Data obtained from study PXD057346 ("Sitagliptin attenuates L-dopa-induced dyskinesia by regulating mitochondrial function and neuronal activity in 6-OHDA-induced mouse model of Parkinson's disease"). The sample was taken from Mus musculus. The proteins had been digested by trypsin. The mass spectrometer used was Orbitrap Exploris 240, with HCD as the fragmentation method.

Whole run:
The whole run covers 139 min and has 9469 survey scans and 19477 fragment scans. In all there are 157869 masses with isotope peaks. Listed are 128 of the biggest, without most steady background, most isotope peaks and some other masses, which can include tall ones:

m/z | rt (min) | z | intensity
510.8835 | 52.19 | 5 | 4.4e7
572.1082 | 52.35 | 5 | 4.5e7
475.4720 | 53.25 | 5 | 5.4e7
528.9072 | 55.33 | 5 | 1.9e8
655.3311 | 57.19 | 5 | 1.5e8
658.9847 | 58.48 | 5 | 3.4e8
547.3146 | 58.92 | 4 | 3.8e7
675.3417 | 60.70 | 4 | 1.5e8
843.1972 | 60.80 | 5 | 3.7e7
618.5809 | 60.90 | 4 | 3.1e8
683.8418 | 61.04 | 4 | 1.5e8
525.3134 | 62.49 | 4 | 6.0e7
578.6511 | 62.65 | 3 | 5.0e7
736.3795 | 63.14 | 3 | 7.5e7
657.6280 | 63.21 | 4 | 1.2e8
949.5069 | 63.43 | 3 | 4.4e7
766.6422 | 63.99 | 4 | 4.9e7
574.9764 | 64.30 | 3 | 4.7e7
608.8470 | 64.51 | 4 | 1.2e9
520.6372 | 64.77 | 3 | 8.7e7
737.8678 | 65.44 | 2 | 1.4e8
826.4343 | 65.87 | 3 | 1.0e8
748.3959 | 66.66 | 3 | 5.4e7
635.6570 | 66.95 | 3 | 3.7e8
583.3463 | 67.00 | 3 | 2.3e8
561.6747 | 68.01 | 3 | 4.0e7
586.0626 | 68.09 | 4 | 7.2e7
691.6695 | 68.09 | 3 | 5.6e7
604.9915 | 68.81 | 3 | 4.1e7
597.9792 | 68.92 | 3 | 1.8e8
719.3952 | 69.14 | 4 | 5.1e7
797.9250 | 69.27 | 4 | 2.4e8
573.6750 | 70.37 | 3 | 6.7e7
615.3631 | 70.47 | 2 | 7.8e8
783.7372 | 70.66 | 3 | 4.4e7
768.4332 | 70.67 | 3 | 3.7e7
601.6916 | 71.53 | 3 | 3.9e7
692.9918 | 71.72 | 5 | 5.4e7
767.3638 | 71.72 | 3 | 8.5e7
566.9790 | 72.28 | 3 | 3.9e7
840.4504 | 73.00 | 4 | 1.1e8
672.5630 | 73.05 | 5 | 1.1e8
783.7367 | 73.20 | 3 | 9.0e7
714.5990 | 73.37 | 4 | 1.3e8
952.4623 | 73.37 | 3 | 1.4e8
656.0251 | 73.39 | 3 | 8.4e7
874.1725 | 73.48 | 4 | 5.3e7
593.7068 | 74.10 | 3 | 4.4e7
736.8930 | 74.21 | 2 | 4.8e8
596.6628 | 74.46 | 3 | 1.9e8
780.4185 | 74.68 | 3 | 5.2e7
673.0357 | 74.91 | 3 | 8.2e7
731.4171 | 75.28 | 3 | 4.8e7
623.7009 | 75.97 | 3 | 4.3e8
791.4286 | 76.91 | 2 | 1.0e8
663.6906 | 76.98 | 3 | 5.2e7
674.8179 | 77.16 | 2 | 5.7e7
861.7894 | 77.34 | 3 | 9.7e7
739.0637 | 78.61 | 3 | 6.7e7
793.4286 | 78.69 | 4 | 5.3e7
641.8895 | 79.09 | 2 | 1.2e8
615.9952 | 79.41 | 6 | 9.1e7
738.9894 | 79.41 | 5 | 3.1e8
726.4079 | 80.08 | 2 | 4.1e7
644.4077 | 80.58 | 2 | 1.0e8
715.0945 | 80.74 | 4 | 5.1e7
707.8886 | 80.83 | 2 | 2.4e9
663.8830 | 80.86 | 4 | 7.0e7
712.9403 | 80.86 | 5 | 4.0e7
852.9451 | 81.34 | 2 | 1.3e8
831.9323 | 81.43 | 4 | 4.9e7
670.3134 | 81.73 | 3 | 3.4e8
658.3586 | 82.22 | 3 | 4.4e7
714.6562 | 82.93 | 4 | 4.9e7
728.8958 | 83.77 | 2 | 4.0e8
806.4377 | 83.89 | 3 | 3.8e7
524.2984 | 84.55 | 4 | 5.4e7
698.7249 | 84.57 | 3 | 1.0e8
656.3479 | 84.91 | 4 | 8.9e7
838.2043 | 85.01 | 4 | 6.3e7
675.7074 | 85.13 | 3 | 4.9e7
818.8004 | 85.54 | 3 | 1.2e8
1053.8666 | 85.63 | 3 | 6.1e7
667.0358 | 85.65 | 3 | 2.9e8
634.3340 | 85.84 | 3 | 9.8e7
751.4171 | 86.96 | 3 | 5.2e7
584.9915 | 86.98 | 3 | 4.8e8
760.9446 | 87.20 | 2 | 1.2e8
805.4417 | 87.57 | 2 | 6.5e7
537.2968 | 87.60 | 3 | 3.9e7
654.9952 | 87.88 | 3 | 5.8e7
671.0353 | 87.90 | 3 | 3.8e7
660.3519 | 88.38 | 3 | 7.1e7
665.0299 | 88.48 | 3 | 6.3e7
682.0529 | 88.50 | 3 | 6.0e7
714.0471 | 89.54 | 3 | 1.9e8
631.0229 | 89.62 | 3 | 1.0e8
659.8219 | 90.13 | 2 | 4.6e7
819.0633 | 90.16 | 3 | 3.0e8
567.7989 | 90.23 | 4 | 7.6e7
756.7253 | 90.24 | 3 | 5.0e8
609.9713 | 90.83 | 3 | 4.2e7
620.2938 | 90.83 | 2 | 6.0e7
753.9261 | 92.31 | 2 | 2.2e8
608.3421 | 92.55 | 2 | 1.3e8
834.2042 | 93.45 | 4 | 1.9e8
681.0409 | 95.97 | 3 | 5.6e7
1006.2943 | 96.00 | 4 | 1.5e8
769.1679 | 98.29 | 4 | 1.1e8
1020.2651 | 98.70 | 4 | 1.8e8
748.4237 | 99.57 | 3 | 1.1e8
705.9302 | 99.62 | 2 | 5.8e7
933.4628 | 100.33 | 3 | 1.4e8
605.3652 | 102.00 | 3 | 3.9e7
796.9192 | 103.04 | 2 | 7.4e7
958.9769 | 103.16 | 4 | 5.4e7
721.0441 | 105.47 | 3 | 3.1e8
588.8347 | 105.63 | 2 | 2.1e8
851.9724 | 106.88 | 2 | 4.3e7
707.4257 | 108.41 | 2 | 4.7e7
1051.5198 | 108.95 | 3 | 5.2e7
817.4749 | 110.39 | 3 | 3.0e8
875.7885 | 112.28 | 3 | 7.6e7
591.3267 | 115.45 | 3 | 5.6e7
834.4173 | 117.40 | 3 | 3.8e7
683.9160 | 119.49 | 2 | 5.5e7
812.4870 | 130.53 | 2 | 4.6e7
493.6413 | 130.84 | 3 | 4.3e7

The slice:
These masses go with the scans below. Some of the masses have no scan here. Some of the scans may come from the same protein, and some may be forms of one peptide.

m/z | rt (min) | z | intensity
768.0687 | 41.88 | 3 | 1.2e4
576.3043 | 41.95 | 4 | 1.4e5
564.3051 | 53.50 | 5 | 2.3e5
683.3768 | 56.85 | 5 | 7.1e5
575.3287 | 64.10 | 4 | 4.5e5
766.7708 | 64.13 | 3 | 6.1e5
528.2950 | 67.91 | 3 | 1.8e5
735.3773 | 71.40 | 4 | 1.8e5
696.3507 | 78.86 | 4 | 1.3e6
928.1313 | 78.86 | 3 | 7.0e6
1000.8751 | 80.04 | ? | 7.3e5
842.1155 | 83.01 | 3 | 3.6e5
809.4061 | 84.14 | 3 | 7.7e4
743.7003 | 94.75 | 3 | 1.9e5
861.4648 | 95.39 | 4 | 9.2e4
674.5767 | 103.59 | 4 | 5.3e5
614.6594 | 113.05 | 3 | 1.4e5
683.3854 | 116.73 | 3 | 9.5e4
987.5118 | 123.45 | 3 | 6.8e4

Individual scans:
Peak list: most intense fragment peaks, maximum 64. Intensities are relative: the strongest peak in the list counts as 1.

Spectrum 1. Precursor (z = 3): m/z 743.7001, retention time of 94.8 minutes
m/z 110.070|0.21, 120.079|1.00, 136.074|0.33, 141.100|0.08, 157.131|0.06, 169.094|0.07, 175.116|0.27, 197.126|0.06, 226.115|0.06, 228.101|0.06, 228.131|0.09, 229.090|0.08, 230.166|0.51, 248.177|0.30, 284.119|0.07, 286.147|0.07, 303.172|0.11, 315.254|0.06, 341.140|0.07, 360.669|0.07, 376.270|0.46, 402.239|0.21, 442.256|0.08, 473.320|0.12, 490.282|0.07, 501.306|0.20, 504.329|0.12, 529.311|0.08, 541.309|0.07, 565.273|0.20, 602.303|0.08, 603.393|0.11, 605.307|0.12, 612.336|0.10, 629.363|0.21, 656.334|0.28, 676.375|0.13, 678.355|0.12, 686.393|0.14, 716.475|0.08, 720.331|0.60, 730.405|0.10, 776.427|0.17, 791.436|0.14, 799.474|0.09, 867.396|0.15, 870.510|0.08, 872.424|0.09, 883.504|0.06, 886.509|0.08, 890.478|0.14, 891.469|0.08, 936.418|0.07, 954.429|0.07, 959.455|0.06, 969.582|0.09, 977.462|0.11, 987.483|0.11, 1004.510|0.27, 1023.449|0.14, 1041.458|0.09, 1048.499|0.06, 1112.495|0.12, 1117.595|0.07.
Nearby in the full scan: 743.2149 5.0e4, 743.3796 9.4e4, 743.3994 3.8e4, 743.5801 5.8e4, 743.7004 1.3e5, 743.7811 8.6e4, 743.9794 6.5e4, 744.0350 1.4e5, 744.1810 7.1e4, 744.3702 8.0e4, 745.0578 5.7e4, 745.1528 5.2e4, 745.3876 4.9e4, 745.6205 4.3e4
Proposed sequence: [TMT6plex]-LM[Oxidation]N[Deamidated]DFSSALNNFQVVQR (prob. 99%)
Source protein: Syntaxin-12 (Stx12, Q9ER00)
Matched peaks: 175.116 [y1+ +R], 303.172 [y2+ +Q], 402.239 [y3+ +V], 501.306 [y4+ +V], 629.363 [y5+ +Q], 776.427 [y6+ +F], 890.478 [y7+ +N], 1004.510 [y8+ +N], 1117.595 [y9+ +L], 490.282 [b2+ +[TMT6plex]-LM[Oxidation]], 605.307 [b3+ +N[Deamidated]], 720.331 [b4+ +D], 867.396 [b5+ +F], 954.429 [b6+ +S], 1041.458 [b7+ +S], 1112.495 [b8+ +A], 286.147 [y2-NH3+], 612.336 [y5-NH3+], 987.483 [y8-NH3+], 541.309 [b3-CH4SO+], 656.334 [b4-CH4SO+], 936.418 [b6-H2O+], 977.462 [b7-CH4SO+], 1023.449 [b7-H2O+], 1048.499 [b8-CH4SO+], 315.254 [a1+], 228.131 [internal-LN], 229.090 [internal-NN], 120.079 [immonium F], 230.166 [intact tag]

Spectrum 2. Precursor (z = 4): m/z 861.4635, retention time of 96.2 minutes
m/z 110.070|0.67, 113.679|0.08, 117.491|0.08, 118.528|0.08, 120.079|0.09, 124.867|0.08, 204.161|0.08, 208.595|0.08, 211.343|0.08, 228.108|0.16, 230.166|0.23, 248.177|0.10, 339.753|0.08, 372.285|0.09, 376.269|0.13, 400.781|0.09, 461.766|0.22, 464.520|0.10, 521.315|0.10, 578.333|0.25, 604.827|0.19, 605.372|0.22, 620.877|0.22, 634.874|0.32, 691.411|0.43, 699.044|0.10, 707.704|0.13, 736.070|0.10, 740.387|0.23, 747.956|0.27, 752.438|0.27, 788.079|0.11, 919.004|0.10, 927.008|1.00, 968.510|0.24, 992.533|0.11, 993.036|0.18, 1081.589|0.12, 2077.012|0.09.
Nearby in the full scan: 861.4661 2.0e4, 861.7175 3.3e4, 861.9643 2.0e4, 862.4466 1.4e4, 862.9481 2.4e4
Proposed sequence: [TMT6plex]-DLK[TMT6plex]PENILLNEDMHIQITDFGTAK[TMT6plex] (prob. 90%)
Source protein: 3-phosphoinositide-dependent protein kinase 1 (Pdpk1, Q9Z2A0)
Matched peaks: 376.269 [y1+ +K[TMT6plex]], 605.372 [y4+ +GTA], 752.438 [y5+ +F], 968.510 [y7+ +TD], 1081.589 [y8+ +I], 521.315 [b5++], 578.333 [b6++ +N], 634.874 [b7++ +I], 691.411 [b8++ +L], 747.956 [b9++ +L], 927.008 [b12++ +NED], 992.533 [b13++ +M], 707.704 [b14+++ +H], 788.079 [b16+++ +IQ], 110.070 [immonium H], 120.079 [immonium F], 230.166 [intact tag], 993.036 [b13++ isotope]

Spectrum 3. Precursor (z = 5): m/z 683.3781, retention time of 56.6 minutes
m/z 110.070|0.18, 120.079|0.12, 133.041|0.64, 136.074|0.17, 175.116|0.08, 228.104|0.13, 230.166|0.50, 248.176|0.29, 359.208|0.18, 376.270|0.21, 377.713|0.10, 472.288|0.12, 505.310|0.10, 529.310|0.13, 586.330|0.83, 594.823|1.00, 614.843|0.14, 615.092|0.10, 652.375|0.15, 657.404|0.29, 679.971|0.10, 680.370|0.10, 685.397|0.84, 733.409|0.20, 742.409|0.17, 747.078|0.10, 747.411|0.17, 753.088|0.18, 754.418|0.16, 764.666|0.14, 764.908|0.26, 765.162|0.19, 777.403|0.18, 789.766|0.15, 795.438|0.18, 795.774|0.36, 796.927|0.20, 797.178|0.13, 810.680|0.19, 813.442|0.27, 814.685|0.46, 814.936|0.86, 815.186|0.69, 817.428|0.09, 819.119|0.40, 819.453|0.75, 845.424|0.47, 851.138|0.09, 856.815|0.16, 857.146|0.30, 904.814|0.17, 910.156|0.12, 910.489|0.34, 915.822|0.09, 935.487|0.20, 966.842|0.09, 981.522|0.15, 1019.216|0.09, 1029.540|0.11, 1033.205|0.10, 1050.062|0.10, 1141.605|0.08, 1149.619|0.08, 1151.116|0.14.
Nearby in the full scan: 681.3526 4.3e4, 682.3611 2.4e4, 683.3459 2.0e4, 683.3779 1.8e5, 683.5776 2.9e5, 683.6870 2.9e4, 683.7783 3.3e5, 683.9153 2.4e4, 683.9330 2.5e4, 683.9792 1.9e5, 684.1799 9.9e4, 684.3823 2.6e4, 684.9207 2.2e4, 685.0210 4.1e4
Proposed sequence: [TMT6plex]-EIGGVC[Carbamidomethyl]IAQSQK[TMT6plex]IPREPRPGEFEK[TMT6plex] (prob. 99%)
Source protein: Metabotropic glutamate receptor 8 (Grm8, P47743)
Matched peaks: 376.270 [y1+ +K[TMT6plex]], 505.310 [y2+ +E], 652.375 [y3+ +F], 935.487 [y6+ +PGE], 594.823 [y8++ +PR], 795.438 [y16+++], 819.119 [y17+++ +A], 856.815 [y18+++ +I], 910.156 [y19+++ +C[Carbamidomethyl]], 359.208 [b1+ +[TMT6plex]-E], 472.288 [b2+ +I], 529.310 [b3+ +G], 586.330 [b4+ +G], 685.397 [b5+ +V], 845.424 [b6+ +C[Carbamidomethyl]], 1029.540 [b8+ +IA], 742.409 [b16+++], 777.403 [y11-NH3++], 657.404 [a5+], 817.428 [a6+], 679.971 [prec-NH3^5], 120.079 [immonium F], 133.041 [immonium C(cam)], 230.166 [intact tag], 795.774 [y16+++ isotope], 819.453 [y17+++ isotope], 857.146 [y18+++ isotope], 910.489 [y19+++ isotope]

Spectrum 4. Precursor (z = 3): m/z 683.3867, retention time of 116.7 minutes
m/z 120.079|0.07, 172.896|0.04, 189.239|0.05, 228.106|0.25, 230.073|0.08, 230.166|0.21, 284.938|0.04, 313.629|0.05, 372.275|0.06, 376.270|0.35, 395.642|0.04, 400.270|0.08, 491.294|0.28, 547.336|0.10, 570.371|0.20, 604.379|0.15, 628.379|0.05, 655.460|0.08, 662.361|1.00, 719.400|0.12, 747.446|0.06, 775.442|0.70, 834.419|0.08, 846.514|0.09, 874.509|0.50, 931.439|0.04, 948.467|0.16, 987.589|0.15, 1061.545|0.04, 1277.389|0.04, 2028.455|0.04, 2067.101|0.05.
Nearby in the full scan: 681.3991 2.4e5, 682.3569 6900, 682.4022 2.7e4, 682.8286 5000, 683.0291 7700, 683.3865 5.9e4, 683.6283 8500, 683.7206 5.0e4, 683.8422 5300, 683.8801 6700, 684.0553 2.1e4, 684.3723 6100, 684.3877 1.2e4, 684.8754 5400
Proposed sequence: [TMT6plex]-GLFDLVIINDDLDK[TMT6plex] (prob. 99%)
Source protein: Guanylate kinase (Guk1, Q64520)
Matched peaks: 376.270 [y1+ +K[TMT6plex]], 491.294 [y2+ +D], 604.379 [y3+ +L], 719.400 [y4+ +D], 834.419 [y5+ +D], 948.467 [y6+ +N], 1061.545 [y7+ +I], 400.270 [b2+ +[TMT6plex]-GL], 547.336 [b3+ +F], 662.361 [b4+ +D], 775.442 [b5+ +L], 874.509 [b6+ +V], 987.589 [b7+ +I], 931.439 [y6-NH3+], 372.275 [a2+], 747.446 [a5+], 846.514 [a6+], 230.073 [internal-ND], 120.079 [immonium F], 230.166 [intact tag]

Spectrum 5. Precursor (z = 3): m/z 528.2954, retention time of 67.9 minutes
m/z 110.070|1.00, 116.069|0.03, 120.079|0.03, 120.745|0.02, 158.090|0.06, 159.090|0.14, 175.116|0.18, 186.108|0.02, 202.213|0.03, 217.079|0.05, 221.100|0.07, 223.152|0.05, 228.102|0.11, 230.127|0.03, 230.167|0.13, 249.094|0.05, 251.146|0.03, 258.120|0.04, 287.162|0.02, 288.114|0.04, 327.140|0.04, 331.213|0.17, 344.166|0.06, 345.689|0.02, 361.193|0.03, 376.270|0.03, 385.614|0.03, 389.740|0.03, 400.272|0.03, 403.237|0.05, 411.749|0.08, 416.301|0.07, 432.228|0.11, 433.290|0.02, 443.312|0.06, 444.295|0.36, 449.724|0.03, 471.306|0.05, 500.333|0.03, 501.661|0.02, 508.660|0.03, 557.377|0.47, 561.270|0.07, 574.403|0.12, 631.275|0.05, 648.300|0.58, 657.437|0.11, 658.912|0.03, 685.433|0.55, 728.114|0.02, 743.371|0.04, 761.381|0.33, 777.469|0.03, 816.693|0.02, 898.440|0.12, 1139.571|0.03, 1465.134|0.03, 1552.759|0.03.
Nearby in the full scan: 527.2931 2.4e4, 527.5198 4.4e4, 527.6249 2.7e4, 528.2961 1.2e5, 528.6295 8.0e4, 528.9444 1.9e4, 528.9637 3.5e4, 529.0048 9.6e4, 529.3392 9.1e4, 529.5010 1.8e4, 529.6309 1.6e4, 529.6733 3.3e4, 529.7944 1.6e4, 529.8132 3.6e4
Proposed sequence: [TMT6plex]-TILQHLSEAWR (prob. 99%)
Source protein: Pre-mRNA-processing-splicing factor 8 (Prpf8, Q99PV0)
Matched peaks: 175.116 [y1+ +R], 361.193 [y2+ +W], 432.228 [y3+ +A], 561.270 [y4+ +E], 648.300 [y5+ +S], 761.381 [y6+ +L], 898.440 [y7+ +H], 449.724 [y7++], 1139.571 [y9+ +LQ], 331.213 [b1+ +[TMT6plex]-T], 444.295 [b2+ +I], 557.377 [b3+ +L], 685.433 [b4+ +Q], 411.749 [b5++ +H], 158.090 [y1-NH3+], 344.166 [y2-NH3+], 631.275 [y5-NH3+], 743.371 [y6-H2O+], 403.237 [b5-NH3++], 416.301 [a2+], 657.437 [a4+], 217.079 [internal-SE], 223.152 [internal-HL-CO], 230.127 [internal-AW-CO], 251.146 [internal-HL], 258.120 [internal-AW], 288.114 [internal-SEA], 110.070 [immonium H], 159.090 [immonium W], 230.167 [intact tag]

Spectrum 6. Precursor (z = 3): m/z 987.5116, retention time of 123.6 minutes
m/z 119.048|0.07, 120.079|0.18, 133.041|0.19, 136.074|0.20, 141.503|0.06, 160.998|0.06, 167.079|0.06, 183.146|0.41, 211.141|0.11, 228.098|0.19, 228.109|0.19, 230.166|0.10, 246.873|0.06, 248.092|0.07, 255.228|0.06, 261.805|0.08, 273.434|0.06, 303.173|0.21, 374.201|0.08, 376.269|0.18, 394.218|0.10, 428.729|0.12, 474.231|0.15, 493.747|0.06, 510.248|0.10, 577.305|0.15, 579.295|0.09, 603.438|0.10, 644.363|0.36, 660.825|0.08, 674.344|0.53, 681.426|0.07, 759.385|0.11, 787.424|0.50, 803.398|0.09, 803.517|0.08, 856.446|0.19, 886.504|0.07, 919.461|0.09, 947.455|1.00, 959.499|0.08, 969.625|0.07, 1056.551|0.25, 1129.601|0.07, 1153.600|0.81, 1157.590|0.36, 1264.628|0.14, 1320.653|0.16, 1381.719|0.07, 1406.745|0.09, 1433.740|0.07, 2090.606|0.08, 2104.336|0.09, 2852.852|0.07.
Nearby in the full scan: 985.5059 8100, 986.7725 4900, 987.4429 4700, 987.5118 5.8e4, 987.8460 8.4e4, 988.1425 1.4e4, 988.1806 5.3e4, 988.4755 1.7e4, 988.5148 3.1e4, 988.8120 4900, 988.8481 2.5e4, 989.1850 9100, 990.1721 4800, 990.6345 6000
Proposed sequence: [TMT6plex]-K[Succinyl]TDLC[Carbamidomethyl]PIYIFVQPPSLDVLEQR (prob. 90%)
Source protein: Guanylate kinase (Guk1, Q64520)
Matched peaks: 303.173 [y2+ +QR], 644.363 [y5+ +VLE], 759.385 [y6+ +D], 959.499 [y8+ +SL], 1056.551 [y9+ +P], 1153.600 [y10+ +P], 577.305 [y10++], 674.344 [b3+ +[TMT6plex]-K[Succinyl]TD], 787.424 [b4+ +L], 394.218 [b4++], 947.455 [b5+ +C[Carbamidomethyl]], 474.231 [b5++], 1157.590 [b7+ +PI], 579.295 [b7++], 1320.653 [b8+ +Y], 660.825 [b8++], 1433.740 [b9+ +I], 1264.628 [y11-NH3+], 919.461 [a5+], 1129.601 [a7+], 183.146 [internal-PI-CO], 211.141 [internal-PI], 374.201 [internal-PIY], 510.248 [internal-PPSLD], 120.079 [immonium F], 133.041 [immonium C(cam)], 136.074 [immonium Y], 230.166 [intact tag]

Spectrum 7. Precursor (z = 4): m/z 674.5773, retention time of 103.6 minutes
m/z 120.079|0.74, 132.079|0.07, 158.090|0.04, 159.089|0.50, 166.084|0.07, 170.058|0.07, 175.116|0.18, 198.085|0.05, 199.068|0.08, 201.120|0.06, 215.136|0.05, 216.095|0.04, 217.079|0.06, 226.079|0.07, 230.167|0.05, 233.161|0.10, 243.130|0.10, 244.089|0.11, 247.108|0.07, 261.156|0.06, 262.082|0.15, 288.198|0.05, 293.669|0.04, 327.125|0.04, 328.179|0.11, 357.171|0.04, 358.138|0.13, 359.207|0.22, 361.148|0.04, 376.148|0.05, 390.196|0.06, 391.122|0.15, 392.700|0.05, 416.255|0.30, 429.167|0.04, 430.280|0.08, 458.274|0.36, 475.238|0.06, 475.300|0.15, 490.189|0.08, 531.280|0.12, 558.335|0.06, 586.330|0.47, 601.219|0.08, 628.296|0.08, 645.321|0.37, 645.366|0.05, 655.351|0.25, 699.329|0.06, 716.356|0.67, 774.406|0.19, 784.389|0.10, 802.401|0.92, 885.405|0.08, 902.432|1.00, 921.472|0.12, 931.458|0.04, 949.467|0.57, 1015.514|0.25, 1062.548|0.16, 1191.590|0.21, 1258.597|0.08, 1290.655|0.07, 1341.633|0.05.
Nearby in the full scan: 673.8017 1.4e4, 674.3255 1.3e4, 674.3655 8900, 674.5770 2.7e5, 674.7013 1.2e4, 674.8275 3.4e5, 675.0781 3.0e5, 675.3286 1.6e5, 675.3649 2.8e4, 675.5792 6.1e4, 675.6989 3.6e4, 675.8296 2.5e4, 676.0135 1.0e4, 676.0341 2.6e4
Proposed sequence: [TMT6plex]-EVQSEFIEVM[Oxidation]NEIWANDQIR (prob. 99%)
Source protein: Trifunctional enzyme subunit alpha, mitochondrial (Hadha, Q8BMS1)
Matched peaks: 175.116 [y1+ +R], 288.198 [y2+ +I], 416.255 [y3+ +Q], 531.280 [y4+ +D], 645.321 [y5+ +N], 716.356 [y6+ +A], 902.432 [y7+ +W], 1015.514 [y8+ +I], 1258.597 [y10+ +NE], 359.207 [b1+ +[TMT6plex]-E], 458.274 [b2+ +V], 586.330 [b3+ +Q], 802.401 [b5+ +SE], 949.467 [b6+ +F], 1062.548 [b7+ +I], 1191.590 [b8+ +E], 1290.655 [b9+ +V], 158.090 [y1-NH3+], 628.296 [y5-NH3+], 699.329 [y6-NH3+], 885.405 [y7-NH3+], 1341.633 [y11-CH4SO+], 655.351 [b4-H2O+], 784.389 [b5-H2O+], 931.458 [b6-H2O+], 430.280 [a2+], 558.335 [a3+], 774.406 [a5+], 921.472 [a6+], 198.085 [internal-QS-H2O], 199.068 [internal-SE-H2O], 215.136 [internal-IE-CO], 216.095 [internal-QS], 217.079 [internal-SE], 226.079 [internal-NE-H2O], 233.161 [internal-FI-CO], 243.130 [internal-IE], 244.089 [internal-NE], 247.108 [internal-VM[Oxidation]], 261.156 [internal-FI], 262.082 [internal-M[Oxidation]N], 357.171 [internal-NEI], 358.138 [internal-EVM[Oxidation]-H2O], 361.148 [internal-VM[Oxidation]N], 376.148 [internal-EVM[Oxidation]], 390.196 [internal-EFI], 391.122 [internal-M[Oxidation]NE], 429.167 [internal-ANDQ], 490.189 [internal-EVM[Oxidation]N], 120.079 [immonium F], 159.089 [immonium W], 230.167 [intact tag]

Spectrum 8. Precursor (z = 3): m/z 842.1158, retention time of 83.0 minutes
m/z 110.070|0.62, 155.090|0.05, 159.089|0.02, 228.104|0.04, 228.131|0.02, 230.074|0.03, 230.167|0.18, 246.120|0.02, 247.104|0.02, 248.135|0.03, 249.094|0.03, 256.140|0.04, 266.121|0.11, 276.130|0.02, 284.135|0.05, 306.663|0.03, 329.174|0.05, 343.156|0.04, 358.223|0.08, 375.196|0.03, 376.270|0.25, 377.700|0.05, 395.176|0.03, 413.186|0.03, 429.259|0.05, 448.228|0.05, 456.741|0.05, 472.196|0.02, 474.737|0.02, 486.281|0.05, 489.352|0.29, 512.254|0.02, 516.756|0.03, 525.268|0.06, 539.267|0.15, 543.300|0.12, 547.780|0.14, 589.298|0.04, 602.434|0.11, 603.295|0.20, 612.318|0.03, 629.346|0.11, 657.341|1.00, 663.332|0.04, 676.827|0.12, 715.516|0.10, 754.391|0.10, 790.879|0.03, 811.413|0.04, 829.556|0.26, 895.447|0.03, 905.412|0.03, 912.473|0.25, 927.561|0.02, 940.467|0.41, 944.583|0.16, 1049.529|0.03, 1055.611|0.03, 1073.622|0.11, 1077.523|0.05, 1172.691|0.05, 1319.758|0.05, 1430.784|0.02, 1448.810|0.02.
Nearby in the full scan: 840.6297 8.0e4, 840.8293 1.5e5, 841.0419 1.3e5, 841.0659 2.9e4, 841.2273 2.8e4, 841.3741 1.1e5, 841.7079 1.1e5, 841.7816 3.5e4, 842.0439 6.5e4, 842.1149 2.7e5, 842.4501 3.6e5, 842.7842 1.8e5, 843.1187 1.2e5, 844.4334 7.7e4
Proposed sequence: [TMT6plex]-QAGGNPWHQFVEN[Deamidated]NLILK[TMT6plex] (prob. 95%)
Source protein: 3-phosphoinositide-dependent protein kinase 1 (Pdpk1, Q9Z2A0)
Matched peaks: 376.270 [y1+ +K[TMT6plex]], 489.352 [y2+ +L], 602.434 [y3+ +I], 715.516 [y4+ +L], 829.556 [y5+ +N], 944.583 [y6+ +N[Deamidated]], 1073.622 [y7+ +E], 1172.691 [y8+ +V], 1319.758 [y9+ +F], 358.223 [b1+ +[TMT6plex]-Q], 429.259 [b2+ +A], 486.281 [b3+ +G], 543.300 [b4+ +G], 657.341 [b5+ +N], 754.391 [b6+ +P], 940.467 [b7+ +W], 1077.523 [b8+ +H], 539.267 [b8++], 603.295 [b9++ +Q], 676.827 [b10++ +F], 790.879 [b12++ +VE], 905.412 [b14++ +N[Deamidated]N], 927.561 [y6-NH3+], 1055.611 [y7-H2O+], 1430.784 [y10-NH3+], 629.346 [a5+], 912.473 [a7+], 1049.529 [a8+], 228.131 [internal-NL], 230.074 [internal-N[Deamidated]N], 248.135 [internal-QF-CO], 256.140 [internal-PW-CO], 266.121 [internal-HQ], 276.130 [internal-QF], 284.135 [internal-PW], 343.156 [internal-N[Deamidated]NL], 375.196 [internal-QFV], 413.186 [internal-HQF], 472.196 [internal-EN[Deamidated]NL], 512.254 [internal-HQFV], 110.070 [immonium H], 159.089 [immonium W], 230.167 [intact tag]

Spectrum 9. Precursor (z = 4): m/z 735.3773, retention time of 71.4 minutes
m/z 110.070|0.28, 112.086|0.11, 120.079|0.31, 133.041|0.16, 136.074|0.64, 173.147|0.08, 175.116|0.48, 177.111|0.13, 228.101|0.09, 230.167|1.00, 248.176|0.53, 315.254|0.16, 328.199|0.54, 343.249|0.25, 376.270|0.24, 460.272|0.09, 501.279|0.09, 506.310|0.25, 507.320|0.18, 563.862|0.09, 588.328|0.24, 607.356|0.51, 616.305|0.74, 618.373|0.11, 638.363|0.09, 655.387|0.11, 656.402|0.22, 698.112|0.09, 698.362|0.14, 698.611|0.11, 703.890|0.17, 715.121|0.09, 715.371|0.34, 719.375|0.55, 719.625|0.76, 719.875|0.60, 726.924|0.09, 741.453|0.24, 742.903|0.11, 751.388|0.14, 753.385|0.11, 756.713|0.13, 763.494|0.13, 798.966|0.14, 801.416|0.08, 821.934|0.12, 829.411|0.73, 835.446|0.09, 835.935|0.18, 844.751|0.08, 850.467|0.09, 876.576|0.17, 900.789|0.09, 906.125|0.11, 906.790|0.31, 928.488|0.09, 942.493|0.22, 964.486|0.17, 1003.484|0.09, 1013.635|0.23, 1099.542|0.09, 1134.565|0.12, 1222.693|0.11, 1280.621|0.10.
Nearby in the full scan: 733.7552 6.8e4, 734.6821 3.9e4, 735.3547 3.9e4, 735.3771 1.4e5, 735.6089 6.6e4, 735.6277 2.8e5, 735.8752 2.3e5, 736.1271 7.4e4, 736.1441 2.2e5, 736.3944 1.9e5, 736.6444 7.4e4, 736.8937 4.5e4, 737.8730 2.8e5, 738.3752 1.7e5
Proposed sequence: [TMT6plex]-IYTPMEYK[TMT6plex]GELASYDM[Oxidation]QLRR (prob. 90%)
Source protein: Isocitrate dehydrogenase [NAD] subunit, mitochondrial (Idh3b, Q91VA7)
Matched peaks: 175.116 [y1+ +R], 343.249 [b1+ +[TMT6plex]-I], 506.310 [b2+ +Y], 607.356 [b3+ +T], 835.446 [b5+ +PM], 964.486 [b6+ +E], 742.903 [b8++ +YK[TMT6plex]], 835.935 [b10++ +GE], 655.387 [y5-CH4SO+], 315.254 [a1+], 719.375 [prec-CH4SO++++], 112.086 [immonium R-NH3], 136.074 [immonium Y], 230.167 [intact tag], 719.625 [prec-CH4SO++++ isotope], 719.875 [prec-CH4SO++++ 2nd isotope]

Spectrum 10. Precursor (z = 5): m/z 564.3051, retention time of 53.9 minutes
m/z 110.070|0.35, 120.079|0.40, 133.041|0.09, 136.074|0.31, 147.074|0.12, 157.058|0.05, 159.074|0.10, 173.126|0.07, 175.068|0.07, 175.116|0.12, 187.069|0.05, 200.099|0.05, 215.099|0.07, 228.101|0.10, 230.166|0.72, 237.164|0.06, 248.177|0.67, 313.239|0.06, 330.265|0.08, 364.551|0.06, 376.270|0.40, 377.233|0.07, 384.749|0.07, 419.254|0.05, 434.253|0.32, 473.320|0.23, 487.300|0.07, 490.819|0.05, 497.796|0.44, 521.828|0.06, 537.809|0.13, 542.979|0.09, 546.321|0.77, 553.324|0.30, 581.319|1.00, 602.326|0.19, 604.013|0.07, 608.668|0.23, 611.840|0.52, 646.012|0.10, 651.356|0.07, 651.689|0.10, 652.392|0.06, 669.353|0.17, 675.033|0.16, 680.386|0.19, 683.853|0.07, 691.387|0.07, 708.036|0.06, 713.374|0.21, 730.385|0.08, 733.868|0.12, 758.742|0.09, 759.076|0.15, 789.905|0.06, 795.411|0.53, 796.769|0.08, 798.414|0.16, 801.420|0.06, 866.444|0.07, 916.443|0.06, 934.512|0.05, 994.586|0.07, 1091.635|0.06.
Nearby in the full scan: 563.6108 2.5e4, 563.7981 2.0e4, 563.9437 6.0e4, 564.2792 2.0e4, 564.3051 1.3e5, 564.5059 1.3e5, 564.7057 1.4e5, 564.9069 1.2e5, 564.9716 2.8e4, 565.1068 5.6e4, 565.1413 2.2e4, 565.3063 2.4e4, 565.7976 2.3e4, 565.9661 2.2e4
Proposed sequence: [TMT6plex]-FGFVDAQK[TMT6plex]EDMPPEHVRK[TMT6plex] (prob. 99%)
Source protein: Pre-mRNA-processing-splicing factor 8 (Prpf8, Q99PV0)
Matched peaks: 376.270 [y1+ +K[TMT6plex]], 384.749 [y4++ +HVR], 994.586 [y6+ +PE], 497.796 [y6++], 1091.635 [y7+ +P], 546.321 [y7++], 364.551 [y7+++], 611.840 [y8++ +M], 669.353 [y9++ +D], 733.868 [y10++ +E], 608.668 [y11+++ +K[TMT6plex]], 651.356 [y12+++ +Q], 675.033 [y13+++ +A], 713.374 [y14+++ +D], 377.233 [b1+ +[TMT6plex]-F], 434.253 [b2+ +G], 581.319 [b3+ +F], 680.386 [b4+ +V], 795.411 [b5+ +D], 866.444 [b6+ +A], 798.414 [b10++], 537.809 [y7-NH3++], 789.905 [b10-NH3++], 553.324 [a3+], 652.392 [a4+], 159.074 [internal-DA-CO], 187.069 [internal-DA], 200.099 [internal-AQ], 215.099 [internal-VD], 487.300 [internal-K[TMT6plex]E], 602.326 [internal-K[TMT6plex]ED], 730.385 [internal-QK[TMT6plex]ED], 110.070 [immonium H], 120.079 [immonium F], 230.166 [intact tag], 651.689 [y12+++ isotope]

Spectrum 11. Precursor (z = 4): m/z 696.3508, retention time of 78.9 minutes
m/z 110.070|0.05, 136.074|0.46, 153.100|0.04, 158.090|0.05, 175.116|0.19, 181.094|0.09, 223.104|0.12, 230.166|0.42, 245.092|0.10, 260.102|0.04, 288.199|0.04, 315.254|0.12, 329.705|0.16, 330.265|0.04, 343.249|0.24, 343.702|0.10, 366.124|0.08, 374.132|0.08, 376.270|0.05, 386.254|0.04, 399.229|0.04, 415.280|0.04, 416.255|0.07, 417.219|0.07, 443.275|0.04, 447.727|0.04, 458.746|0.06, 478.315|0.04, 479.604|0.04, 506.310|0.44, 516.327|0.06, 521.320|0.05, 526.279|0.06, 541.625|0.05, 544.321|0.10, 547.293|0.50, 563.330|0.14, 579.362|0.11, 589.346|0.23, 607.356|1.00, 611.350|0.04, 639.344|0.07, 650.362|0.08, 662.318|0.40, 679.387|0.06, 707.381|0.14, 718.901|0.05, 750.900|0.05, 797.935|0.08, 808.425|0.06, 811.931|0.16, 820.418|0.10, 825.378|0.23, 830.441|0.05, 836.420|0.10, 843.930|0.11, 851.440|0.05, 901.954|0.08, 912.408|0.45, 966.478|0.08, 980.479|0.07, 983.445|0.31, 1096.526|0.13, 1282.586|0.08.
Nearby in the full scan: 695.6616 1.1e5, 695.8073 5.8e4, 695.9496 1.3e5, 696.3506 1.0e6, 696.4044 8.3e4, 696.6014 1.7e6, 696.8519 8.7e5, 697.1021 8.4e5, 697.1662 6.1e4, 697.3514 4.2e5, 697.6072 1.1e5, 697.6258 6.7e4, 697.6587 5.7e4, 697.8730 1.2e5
Relative to scan 9, this peptide measures about 156.11 Da lighter. Recurring here: that scan's b1+, b2+, b3+ and y1+.
Proposed sequence: [TMT6plex]-IYTPM[Oxidation]EYK[TMT6plex]GELASYDMQLR (prob. 99%)
Source protein: Isocitrate dehydrogenase [NAD] subunit, mitochondrial (Idh3b, Q91VA7)
Matched peaks: 175.116 [y1+ +R], 288.199 [y2+ +L], 416.255 [y3+ +Q], 547.293 [y4+ +M], 662.318 [y5+ +D], 825.378 [y6+ +Y], 912.408 [y7+ +S], 983.445 [y8+ +A], 1096.526 [y9+ +L], 1282.586 [y11+ +GE], 820.418 [y12++ +K[TMT6plex]], 901.954 [y13++ +Y], 966.478 [y14++ +E], 343.249 [b1+ +[TMT6plex]-I], 506.310 [b2+ +Y], 607.356 [b3+ +T], 851.440 [b5+ +PM[Oxidation]], 980.479 [b6+ +E], 750.900 [b8++ +YK[TMT6plex]], 843.930 [b10++ +GE], 158.090 [y1-NH3+], 399.229 [y3-NH3+], 589.346 [b3-H2O+], 315.254 [a1+], 478.315 [a2+], 579.362 [a3+], 245.092 [internal-PM[Oxidation]], 260.102 [internal-MQ], 366.124 [internal-SYD], 374.132 [internal-PM[Oxidation]E], 415.280 [internal-K[TMT6plex]G], 521.320 [internal-YK[TMT6plex]], 544.321 [internal-K[TMT6plex]GE], 650.362 [internal-EYK[TMT6plex]], 707.381 [internal-EYK[TMT6plex]G], 136.074 [immonium Y], 230.166 [intact tag]

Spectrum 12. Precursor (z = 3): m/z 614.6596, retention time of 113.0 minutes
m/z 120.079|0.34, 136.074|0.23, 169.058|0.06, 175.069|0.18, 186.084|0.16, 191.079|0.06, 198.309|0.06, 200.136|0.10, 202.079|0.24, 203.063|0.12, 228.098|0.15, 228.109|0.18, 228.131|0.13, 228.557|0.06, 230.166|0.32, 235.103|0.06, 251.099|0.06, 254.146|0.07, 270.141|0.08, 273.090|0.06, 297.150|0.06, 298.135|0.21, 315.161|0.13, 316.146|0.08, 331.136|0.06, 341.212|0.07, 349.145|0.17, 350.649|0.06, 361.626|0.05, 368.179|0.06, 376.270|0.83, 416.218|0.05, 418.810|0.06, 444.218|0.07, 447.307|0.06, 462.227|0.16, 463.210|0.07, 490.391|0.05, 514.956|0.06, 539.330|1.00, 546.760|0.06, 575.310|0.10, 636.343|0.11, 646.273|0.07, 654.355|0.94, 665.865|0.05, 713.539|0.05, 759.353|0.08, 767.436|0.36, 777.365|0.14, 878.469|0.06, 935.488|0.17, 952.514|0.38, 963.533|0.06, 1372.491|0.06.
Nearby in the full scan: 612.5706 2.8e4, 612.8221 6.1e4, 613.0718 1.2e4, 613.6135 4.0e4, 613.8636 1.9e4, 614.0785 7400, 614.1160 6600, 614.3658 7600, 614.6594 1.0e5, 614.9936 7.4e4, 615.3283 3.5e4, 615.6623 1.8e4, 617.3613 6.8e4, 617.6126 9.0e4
Proposed sequence: DSIFSNLIGQLDYK[TMT6plex] (prob. 99%)
Source protein: Trifunctional enzyme subunit alpha, mitochondrial (Hadha, Q8BMS1)
Matched peaks: 376.270 [y1+ +K[TMT6plex]], 539.330 [y2+ +Y], 654.355 [y3+ +D], 767.436 [y4+ +L], 952.514 [y6+ +GQ], 203.063 [b2+ +DS], 316.146 [b3+ +I], 463.210 [b4+ +F], 777.365 [b7+ +SNL], 636.343 [y3-H2O+], 878.469 [y5-NH3+], 935.488 [y6-NH3+], 298.135 [b3-H2O+], 646.273 [b6-H2O+], 759.353 [b7-H2O+], 175.069 [a2+], 186.084 [internal-GQ], 200.136 [internal-NL-CO], 202.079 [internal-SN], 228.131 [internal-NL], 235.103 [internal-FS], 297.150 [internal-SNL-H2O], 315.161 [internal-SNL], 331.136 [internal-FSN-H2O], 341.212 [internal-NLI], 349.145 [internal-FSN], 462.227 [internal-IFSN], 120.079 [immonium F], 136.074 [immonium Y], 230.166 [intact tag]

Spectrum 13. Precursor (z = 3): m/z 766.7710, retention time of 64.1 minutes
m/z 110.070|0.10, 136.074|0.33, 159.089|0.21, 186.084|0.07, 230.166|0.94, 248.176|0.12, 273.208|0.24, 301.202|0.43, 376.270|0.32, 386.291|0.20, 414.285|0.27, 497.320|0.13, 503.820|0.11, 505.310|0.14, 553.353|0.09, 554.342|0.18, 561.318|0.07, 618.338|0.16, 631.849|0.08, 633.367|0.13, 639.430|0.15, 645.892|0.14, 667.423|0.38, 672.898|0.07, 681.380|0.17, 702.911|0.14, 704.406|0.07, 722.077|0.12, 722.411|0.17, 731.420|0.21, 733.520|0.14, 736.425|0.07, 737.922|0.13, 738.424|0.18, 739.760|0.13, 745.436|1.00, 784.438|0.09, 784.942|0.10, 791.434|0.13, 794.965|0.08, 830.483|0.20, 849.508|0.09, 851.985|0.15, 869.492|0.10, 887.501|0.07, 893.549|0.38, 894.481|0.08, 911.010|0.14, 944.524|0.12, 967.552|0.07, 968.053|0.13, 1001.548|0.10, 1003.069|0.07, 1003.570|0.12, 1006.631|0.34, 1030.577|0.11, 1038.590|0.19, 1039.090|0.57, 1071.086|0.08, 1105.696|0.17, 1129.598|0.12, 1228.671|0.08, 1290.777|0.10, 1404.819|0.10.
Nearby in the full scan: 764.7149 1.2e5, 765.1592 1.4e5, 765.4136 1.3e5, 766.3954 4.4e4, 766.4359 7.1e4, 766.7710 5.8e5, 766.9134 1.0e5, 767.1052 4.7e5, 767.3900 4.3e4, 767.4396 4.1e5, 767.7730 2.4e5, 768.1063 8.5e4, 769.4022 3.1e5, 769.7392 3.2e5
Proposed sequence: [TMT6plex]-ALM[Oxidation]GLYNGQVLC[Carbamidomethyl]K[TMT6plex]K[TMT6plex] (prob. 99%)
Source protein: Trifunctional enzyme subunit alpha, mitochondrial (Hadha, Q8BMS1)
Matched peaks: 376.270 [y1+ +K[TMT6plex]], 733.520 [y2+ +K[TMT6plex]], 893.549 [y3+ +C[Carbamidomethyl]], 1006.631 [y4+ +L], 503.820 [y4++], 1105.696 [y5+ +V], 553.353 [y5++], 1290.777 [y7+ +GQ], 645.892 [y7++], 1404.819 [y8+ +N], 702.911 [y8++], 784.438 [y9++ +Y], 869.492 [y11++ +GL], 301.202 [b1+ +[TMT6plex]-A], 414.285 [b2+ +L], 561.318 [b3+ +M[Oxidation]], 618.338 [b4+ +G], 731.420 [b5+ +L], 894.481 [b6+ +Y], 497.320 [b3-CH4SO+], 554.342 [b4-CH4SO+], 667.423 [b5-CH4SO+], 830.483 [b6-CH4SO+], 944.524 [b7-CH4SO+], 1001.548 [b8-CH4SO+], 1129.598 [b9-CH4SO+], 1228.671 [b10-CH4SO+], 273.208 [a1+], 386.291 [a2+], 745.436 [prec-CH4SO+++], 136.074 [immonium Y], 230.166 [intact tag], 784.942 [y9++ isotope]

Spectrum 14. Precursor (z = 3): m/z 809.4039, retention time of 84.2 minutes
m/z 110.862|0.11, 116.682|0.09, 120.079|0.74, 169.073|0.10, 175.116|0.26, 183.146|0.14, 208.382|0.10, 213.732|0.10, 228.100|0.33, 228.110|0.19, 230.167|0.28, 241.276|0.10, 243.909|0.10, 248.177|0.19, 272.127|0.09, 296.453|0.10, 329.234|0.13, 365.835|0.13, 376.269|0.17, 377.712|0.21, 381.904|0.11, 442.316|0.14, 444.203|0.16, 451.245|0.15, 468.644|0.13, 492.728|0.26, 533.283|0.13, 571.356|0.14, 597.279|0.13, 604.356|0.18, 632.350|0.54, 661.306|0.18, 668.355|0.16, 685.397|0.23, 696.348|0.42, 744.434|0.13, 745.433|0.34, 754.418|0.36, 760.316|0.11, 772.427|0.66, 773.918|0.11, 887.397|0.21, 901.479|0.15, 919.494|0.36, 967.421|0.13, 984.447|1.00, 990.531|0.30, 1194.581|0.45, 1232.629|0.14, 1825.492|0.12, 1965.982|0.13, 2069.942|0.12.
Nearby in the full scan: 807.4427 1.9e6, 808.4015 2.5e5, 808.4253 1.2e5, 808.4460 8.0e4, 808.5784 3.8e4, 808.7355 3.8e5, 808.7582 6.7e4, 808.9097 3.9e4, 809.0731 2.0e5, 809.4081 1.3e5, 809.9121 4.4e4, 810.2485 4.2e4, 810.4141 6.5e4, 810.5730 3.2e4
Proposed sequence: [TMT6plex]-VLENSFAQNPLPPEEELDR (prob. 99%)
Source protein: Zinc fingers and homeoboxes protein 3 (Zhx3, Q8C0Q2)
Matched peaks: 175.116 [y1+ +R], 661.306 [y5+], 887.397 [y7+ +PE], 444.203 [y7++], 984.447 [y8+ +P], 492.728 [y8++], 1194.581 [y10+ +PL], 329.234 [b1+ +[TMT6plex]-V], 442.316 [b2+ +L], 571.356 [b3+ +E], 685.397 [b4+ +N], 772.427 [b5+ +S], 919.494 [b6+ +F], 990.531 [b7+ +A], 1232.629 [b9+ +QN], 967.421 [y8-NH3+], 754.418 [b5-H2O+], 901.479 [b6-H2O+], 744.434 [a5+], 120.079 [immonium F], 230.167 [intact tag]

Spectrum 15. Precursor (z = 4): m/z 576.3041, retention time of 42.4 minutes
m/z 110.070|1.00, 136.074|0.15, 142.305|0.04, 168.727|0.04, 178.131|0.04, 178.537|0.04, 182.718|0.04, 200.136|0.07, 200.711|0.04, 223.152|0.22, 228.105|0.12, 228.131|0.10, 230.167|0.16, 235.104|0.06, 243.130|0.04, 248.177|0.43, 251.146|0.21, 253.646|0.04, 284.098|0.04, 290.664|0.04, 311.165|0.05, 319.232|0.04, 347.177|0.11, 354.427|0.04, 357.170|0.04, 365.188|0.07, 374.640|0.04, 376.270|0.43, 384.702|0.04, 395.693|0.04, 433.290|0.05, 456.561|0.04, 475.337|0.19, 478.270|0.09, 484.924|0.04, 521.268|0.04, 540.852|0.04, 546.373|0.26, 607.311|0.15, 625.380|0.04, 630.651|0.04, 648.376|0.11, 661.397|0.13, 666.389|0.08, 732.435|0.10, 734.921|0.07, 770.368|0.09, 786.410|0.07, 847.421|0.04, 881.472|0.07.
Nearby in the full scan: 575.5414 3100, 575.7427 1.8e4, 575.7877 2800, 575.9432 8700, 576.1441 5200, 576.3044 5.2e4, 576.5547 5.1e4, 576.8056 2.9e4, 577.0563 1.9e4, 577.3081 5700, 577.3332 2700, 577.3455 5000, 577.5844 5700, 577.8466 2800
Proposed sequence: [TMT6plex]-HLNLEYHSSM[Oxidation]IADAVK[TMT6plex] (prob. 90%)
Source protein: Isocitrate dehydrogenase [NAD] subunit, mitochondrial (Idh3b, Q91VA7)
Matched peaks: 376.270 [y1+ +K[TMT6plex]], 475.337 [y2+ +V], 546.373 [y3+ +A], 661.397 [y4+ +D], 732.435 [y5+ +A], 200.136 [internal-LN-CO], 228.131 [internal-LN], 243.130 [internal-LE], 357.170 [internal-NLE], 110.070 [immonium H], 136.074 [immonium Y], 230.167 [intact tag]

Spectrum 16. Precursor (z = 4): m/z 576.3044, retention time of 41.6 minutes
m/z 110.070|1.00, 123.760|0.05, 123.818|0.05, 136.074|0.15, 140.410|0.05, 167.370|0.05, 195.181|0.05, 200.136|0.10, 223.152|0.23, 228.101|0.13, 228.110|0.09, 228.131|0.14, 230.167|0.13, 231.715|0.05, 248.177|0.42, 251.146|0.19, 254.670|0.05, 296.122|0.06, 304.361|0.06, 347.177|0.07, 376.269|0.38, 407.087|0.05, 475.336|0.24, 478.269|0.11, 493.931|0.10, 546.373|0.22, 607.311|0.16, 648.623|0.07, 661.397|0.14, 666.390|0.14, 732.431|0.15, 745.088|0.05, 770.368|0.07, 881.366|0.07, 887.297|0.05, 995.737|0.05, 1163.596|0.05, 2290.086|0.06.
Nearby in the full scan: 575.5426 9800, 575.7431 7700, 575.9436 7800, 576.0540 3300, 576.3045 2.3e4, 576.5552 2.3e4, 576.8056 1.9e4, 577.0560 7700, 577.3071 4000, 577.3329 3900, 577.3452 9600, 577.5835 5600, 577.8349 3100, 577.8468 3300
Same precursor as scan 15. Recurring here: scan 15's y1+, y2+, y3+ and y4+.
Proposed sequence: [TMT6plex]-HLNLEYHSSM[Oxidation]IADAVK[TMT6plex] (prob. 90%)
Source protein: Isocitrate dehydrogenase [NAD] subunit, mitochondrial (Idh3b, Q91VA7)
Matched peaks: 376.269 [y1+ +K[TMT6plex]], 475.336 [y2+ +V], 546.373 [y3+ +A], 661.397 [y4+ +D], 110.070 [immonium H], 136.074 [immonium Y]

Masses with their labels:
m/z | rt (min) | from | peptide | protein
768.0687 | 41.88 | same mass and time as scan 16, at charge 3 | [TMT6plex]-HLNLEYHSSM[Oxidation]IADAVK[TMT6plex] | Idh3b
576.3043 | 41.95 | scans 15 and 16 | [TMT6plex]-HLNLEYHSSM[Oxidation]IADAVK[TMT6plex] | Idh3b
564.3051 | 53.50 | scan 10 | [TMT6plex]-FGFVDAQK[TMT6plex]EDMPPEHVRK[TMT6plex] | Prpf8
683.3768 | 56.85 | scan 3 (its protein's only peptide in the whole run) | [TMT6plex]-EIGGVC[Carbamidomethyl]IAQSQK[TMT6plex]IPREPRPGEFEK[TMT6plex] | Grm8 (rests on one peptide)
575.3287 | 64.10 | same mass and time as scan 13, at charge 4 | [TMT6plex]-ALM[Oxidation]GLYNGQVLC[Carbamidomethyl]K[TMT6plex]K[TMT6plex] | Hadha
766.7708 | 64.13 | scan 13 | [TMT6plex]-ALM[Oxidation]GLYNGQVLC[Carbamidomethyl]K[TMT6plex]K[TMT6plex] | Hadha
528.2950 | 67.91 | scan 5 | [TMT6plex]-TILQHLSEAWR | Prpf8
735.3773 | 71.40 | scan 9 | [TMT6plex]-IYTPMEYK[TMT6plex]GELASYDM[Oxidation]QLRR | Idh3b
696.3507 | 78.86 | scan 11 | [TMT6plex]-IYTPM[Oxidation]EYK[TMT6plex]GELASYDMQLR | Idh3b
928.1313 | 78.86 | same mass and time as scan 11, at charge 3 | [TMT6plex]-IYTPM[Oxidation]EYK[TMT6plex]GELASYDMQLR | Idh3b
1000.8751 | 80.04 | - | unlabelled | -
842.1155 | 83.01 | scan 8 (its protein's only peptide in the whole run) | [TMT6plex]-QAGGNPWHQFVEN[Deamidated]NLILK[TMT6plex] | Pdpk1 (rests on one peptide)
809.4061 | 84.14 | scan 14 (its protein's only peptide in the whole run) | [TMT6plex]-VLENSFAQNPLPPEEELDR | Zhx3 (rests on one peptide)
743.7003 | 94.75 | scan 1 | [TMT6plex]-LM[Oxidation]N[Deamidated]DFSSALNNFQVVQR | Stx12
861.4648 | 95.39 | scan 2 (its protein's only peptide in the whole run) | [TMT6plex]-DLK[TMT6plex]PENILLNEDMHIQITDFGTAK[TMT6plex] | Pdpk1 (rests on one peptide)
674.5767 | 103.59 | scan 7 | [TMT6plex]-EVQSEFIEVM[Oxidation]NEIWANDQIR | Hadha
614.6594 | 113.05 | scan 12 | DSIFSNLIGQLDYK[TMT6plex] | Hadha
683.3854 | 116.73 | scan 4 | [TMT6plex]-GLFDLVIINDDLDK[TMT6plex] | Guk1
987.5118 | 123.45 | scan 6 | [TMT6plex]-K[Succinyl]TDLC[Carbamidomethyl]PIYIFVQPPSLDVLEQR | Guk1

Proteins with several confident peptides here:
- Scans 2 and 8: 2 peptides of 3-phosphoinositide-dependent protein kinase 1 (Pdpk1, Q9Z2A0). These scans cover residues 208-231 and 445-462 of its 559 residues.
- Scans 4 and 6: 2 peptides of Guanylate kinase (Guk1, Q64520). These scans cover residues 112-133 and 163-176 of its 198 residues.
- Scans 5 and 10: 2 peptides of Pre-mRNA-processing-splicing factor 8 (Prpf8, Q99PV0). These scans cover residues 51-68 and 708-718 of its 2335 residues.
- Scans 7, 12 and 13: 3 peptides of Trifunctional enzyme subunit alpha, mitochondrial (Hadha, Q8BMS1). These scans cover residues 67-86, 338-351 and 423-436 of its 763 residues.
- Scans 9, 11, 15 and 16: 3 peptides of Isocitrate dehydrogenase [NAD] subunit, mitochondrial (Idh3b, Q91VA7). These scans cover residues 114-133 and 334-349 of its 384 residues.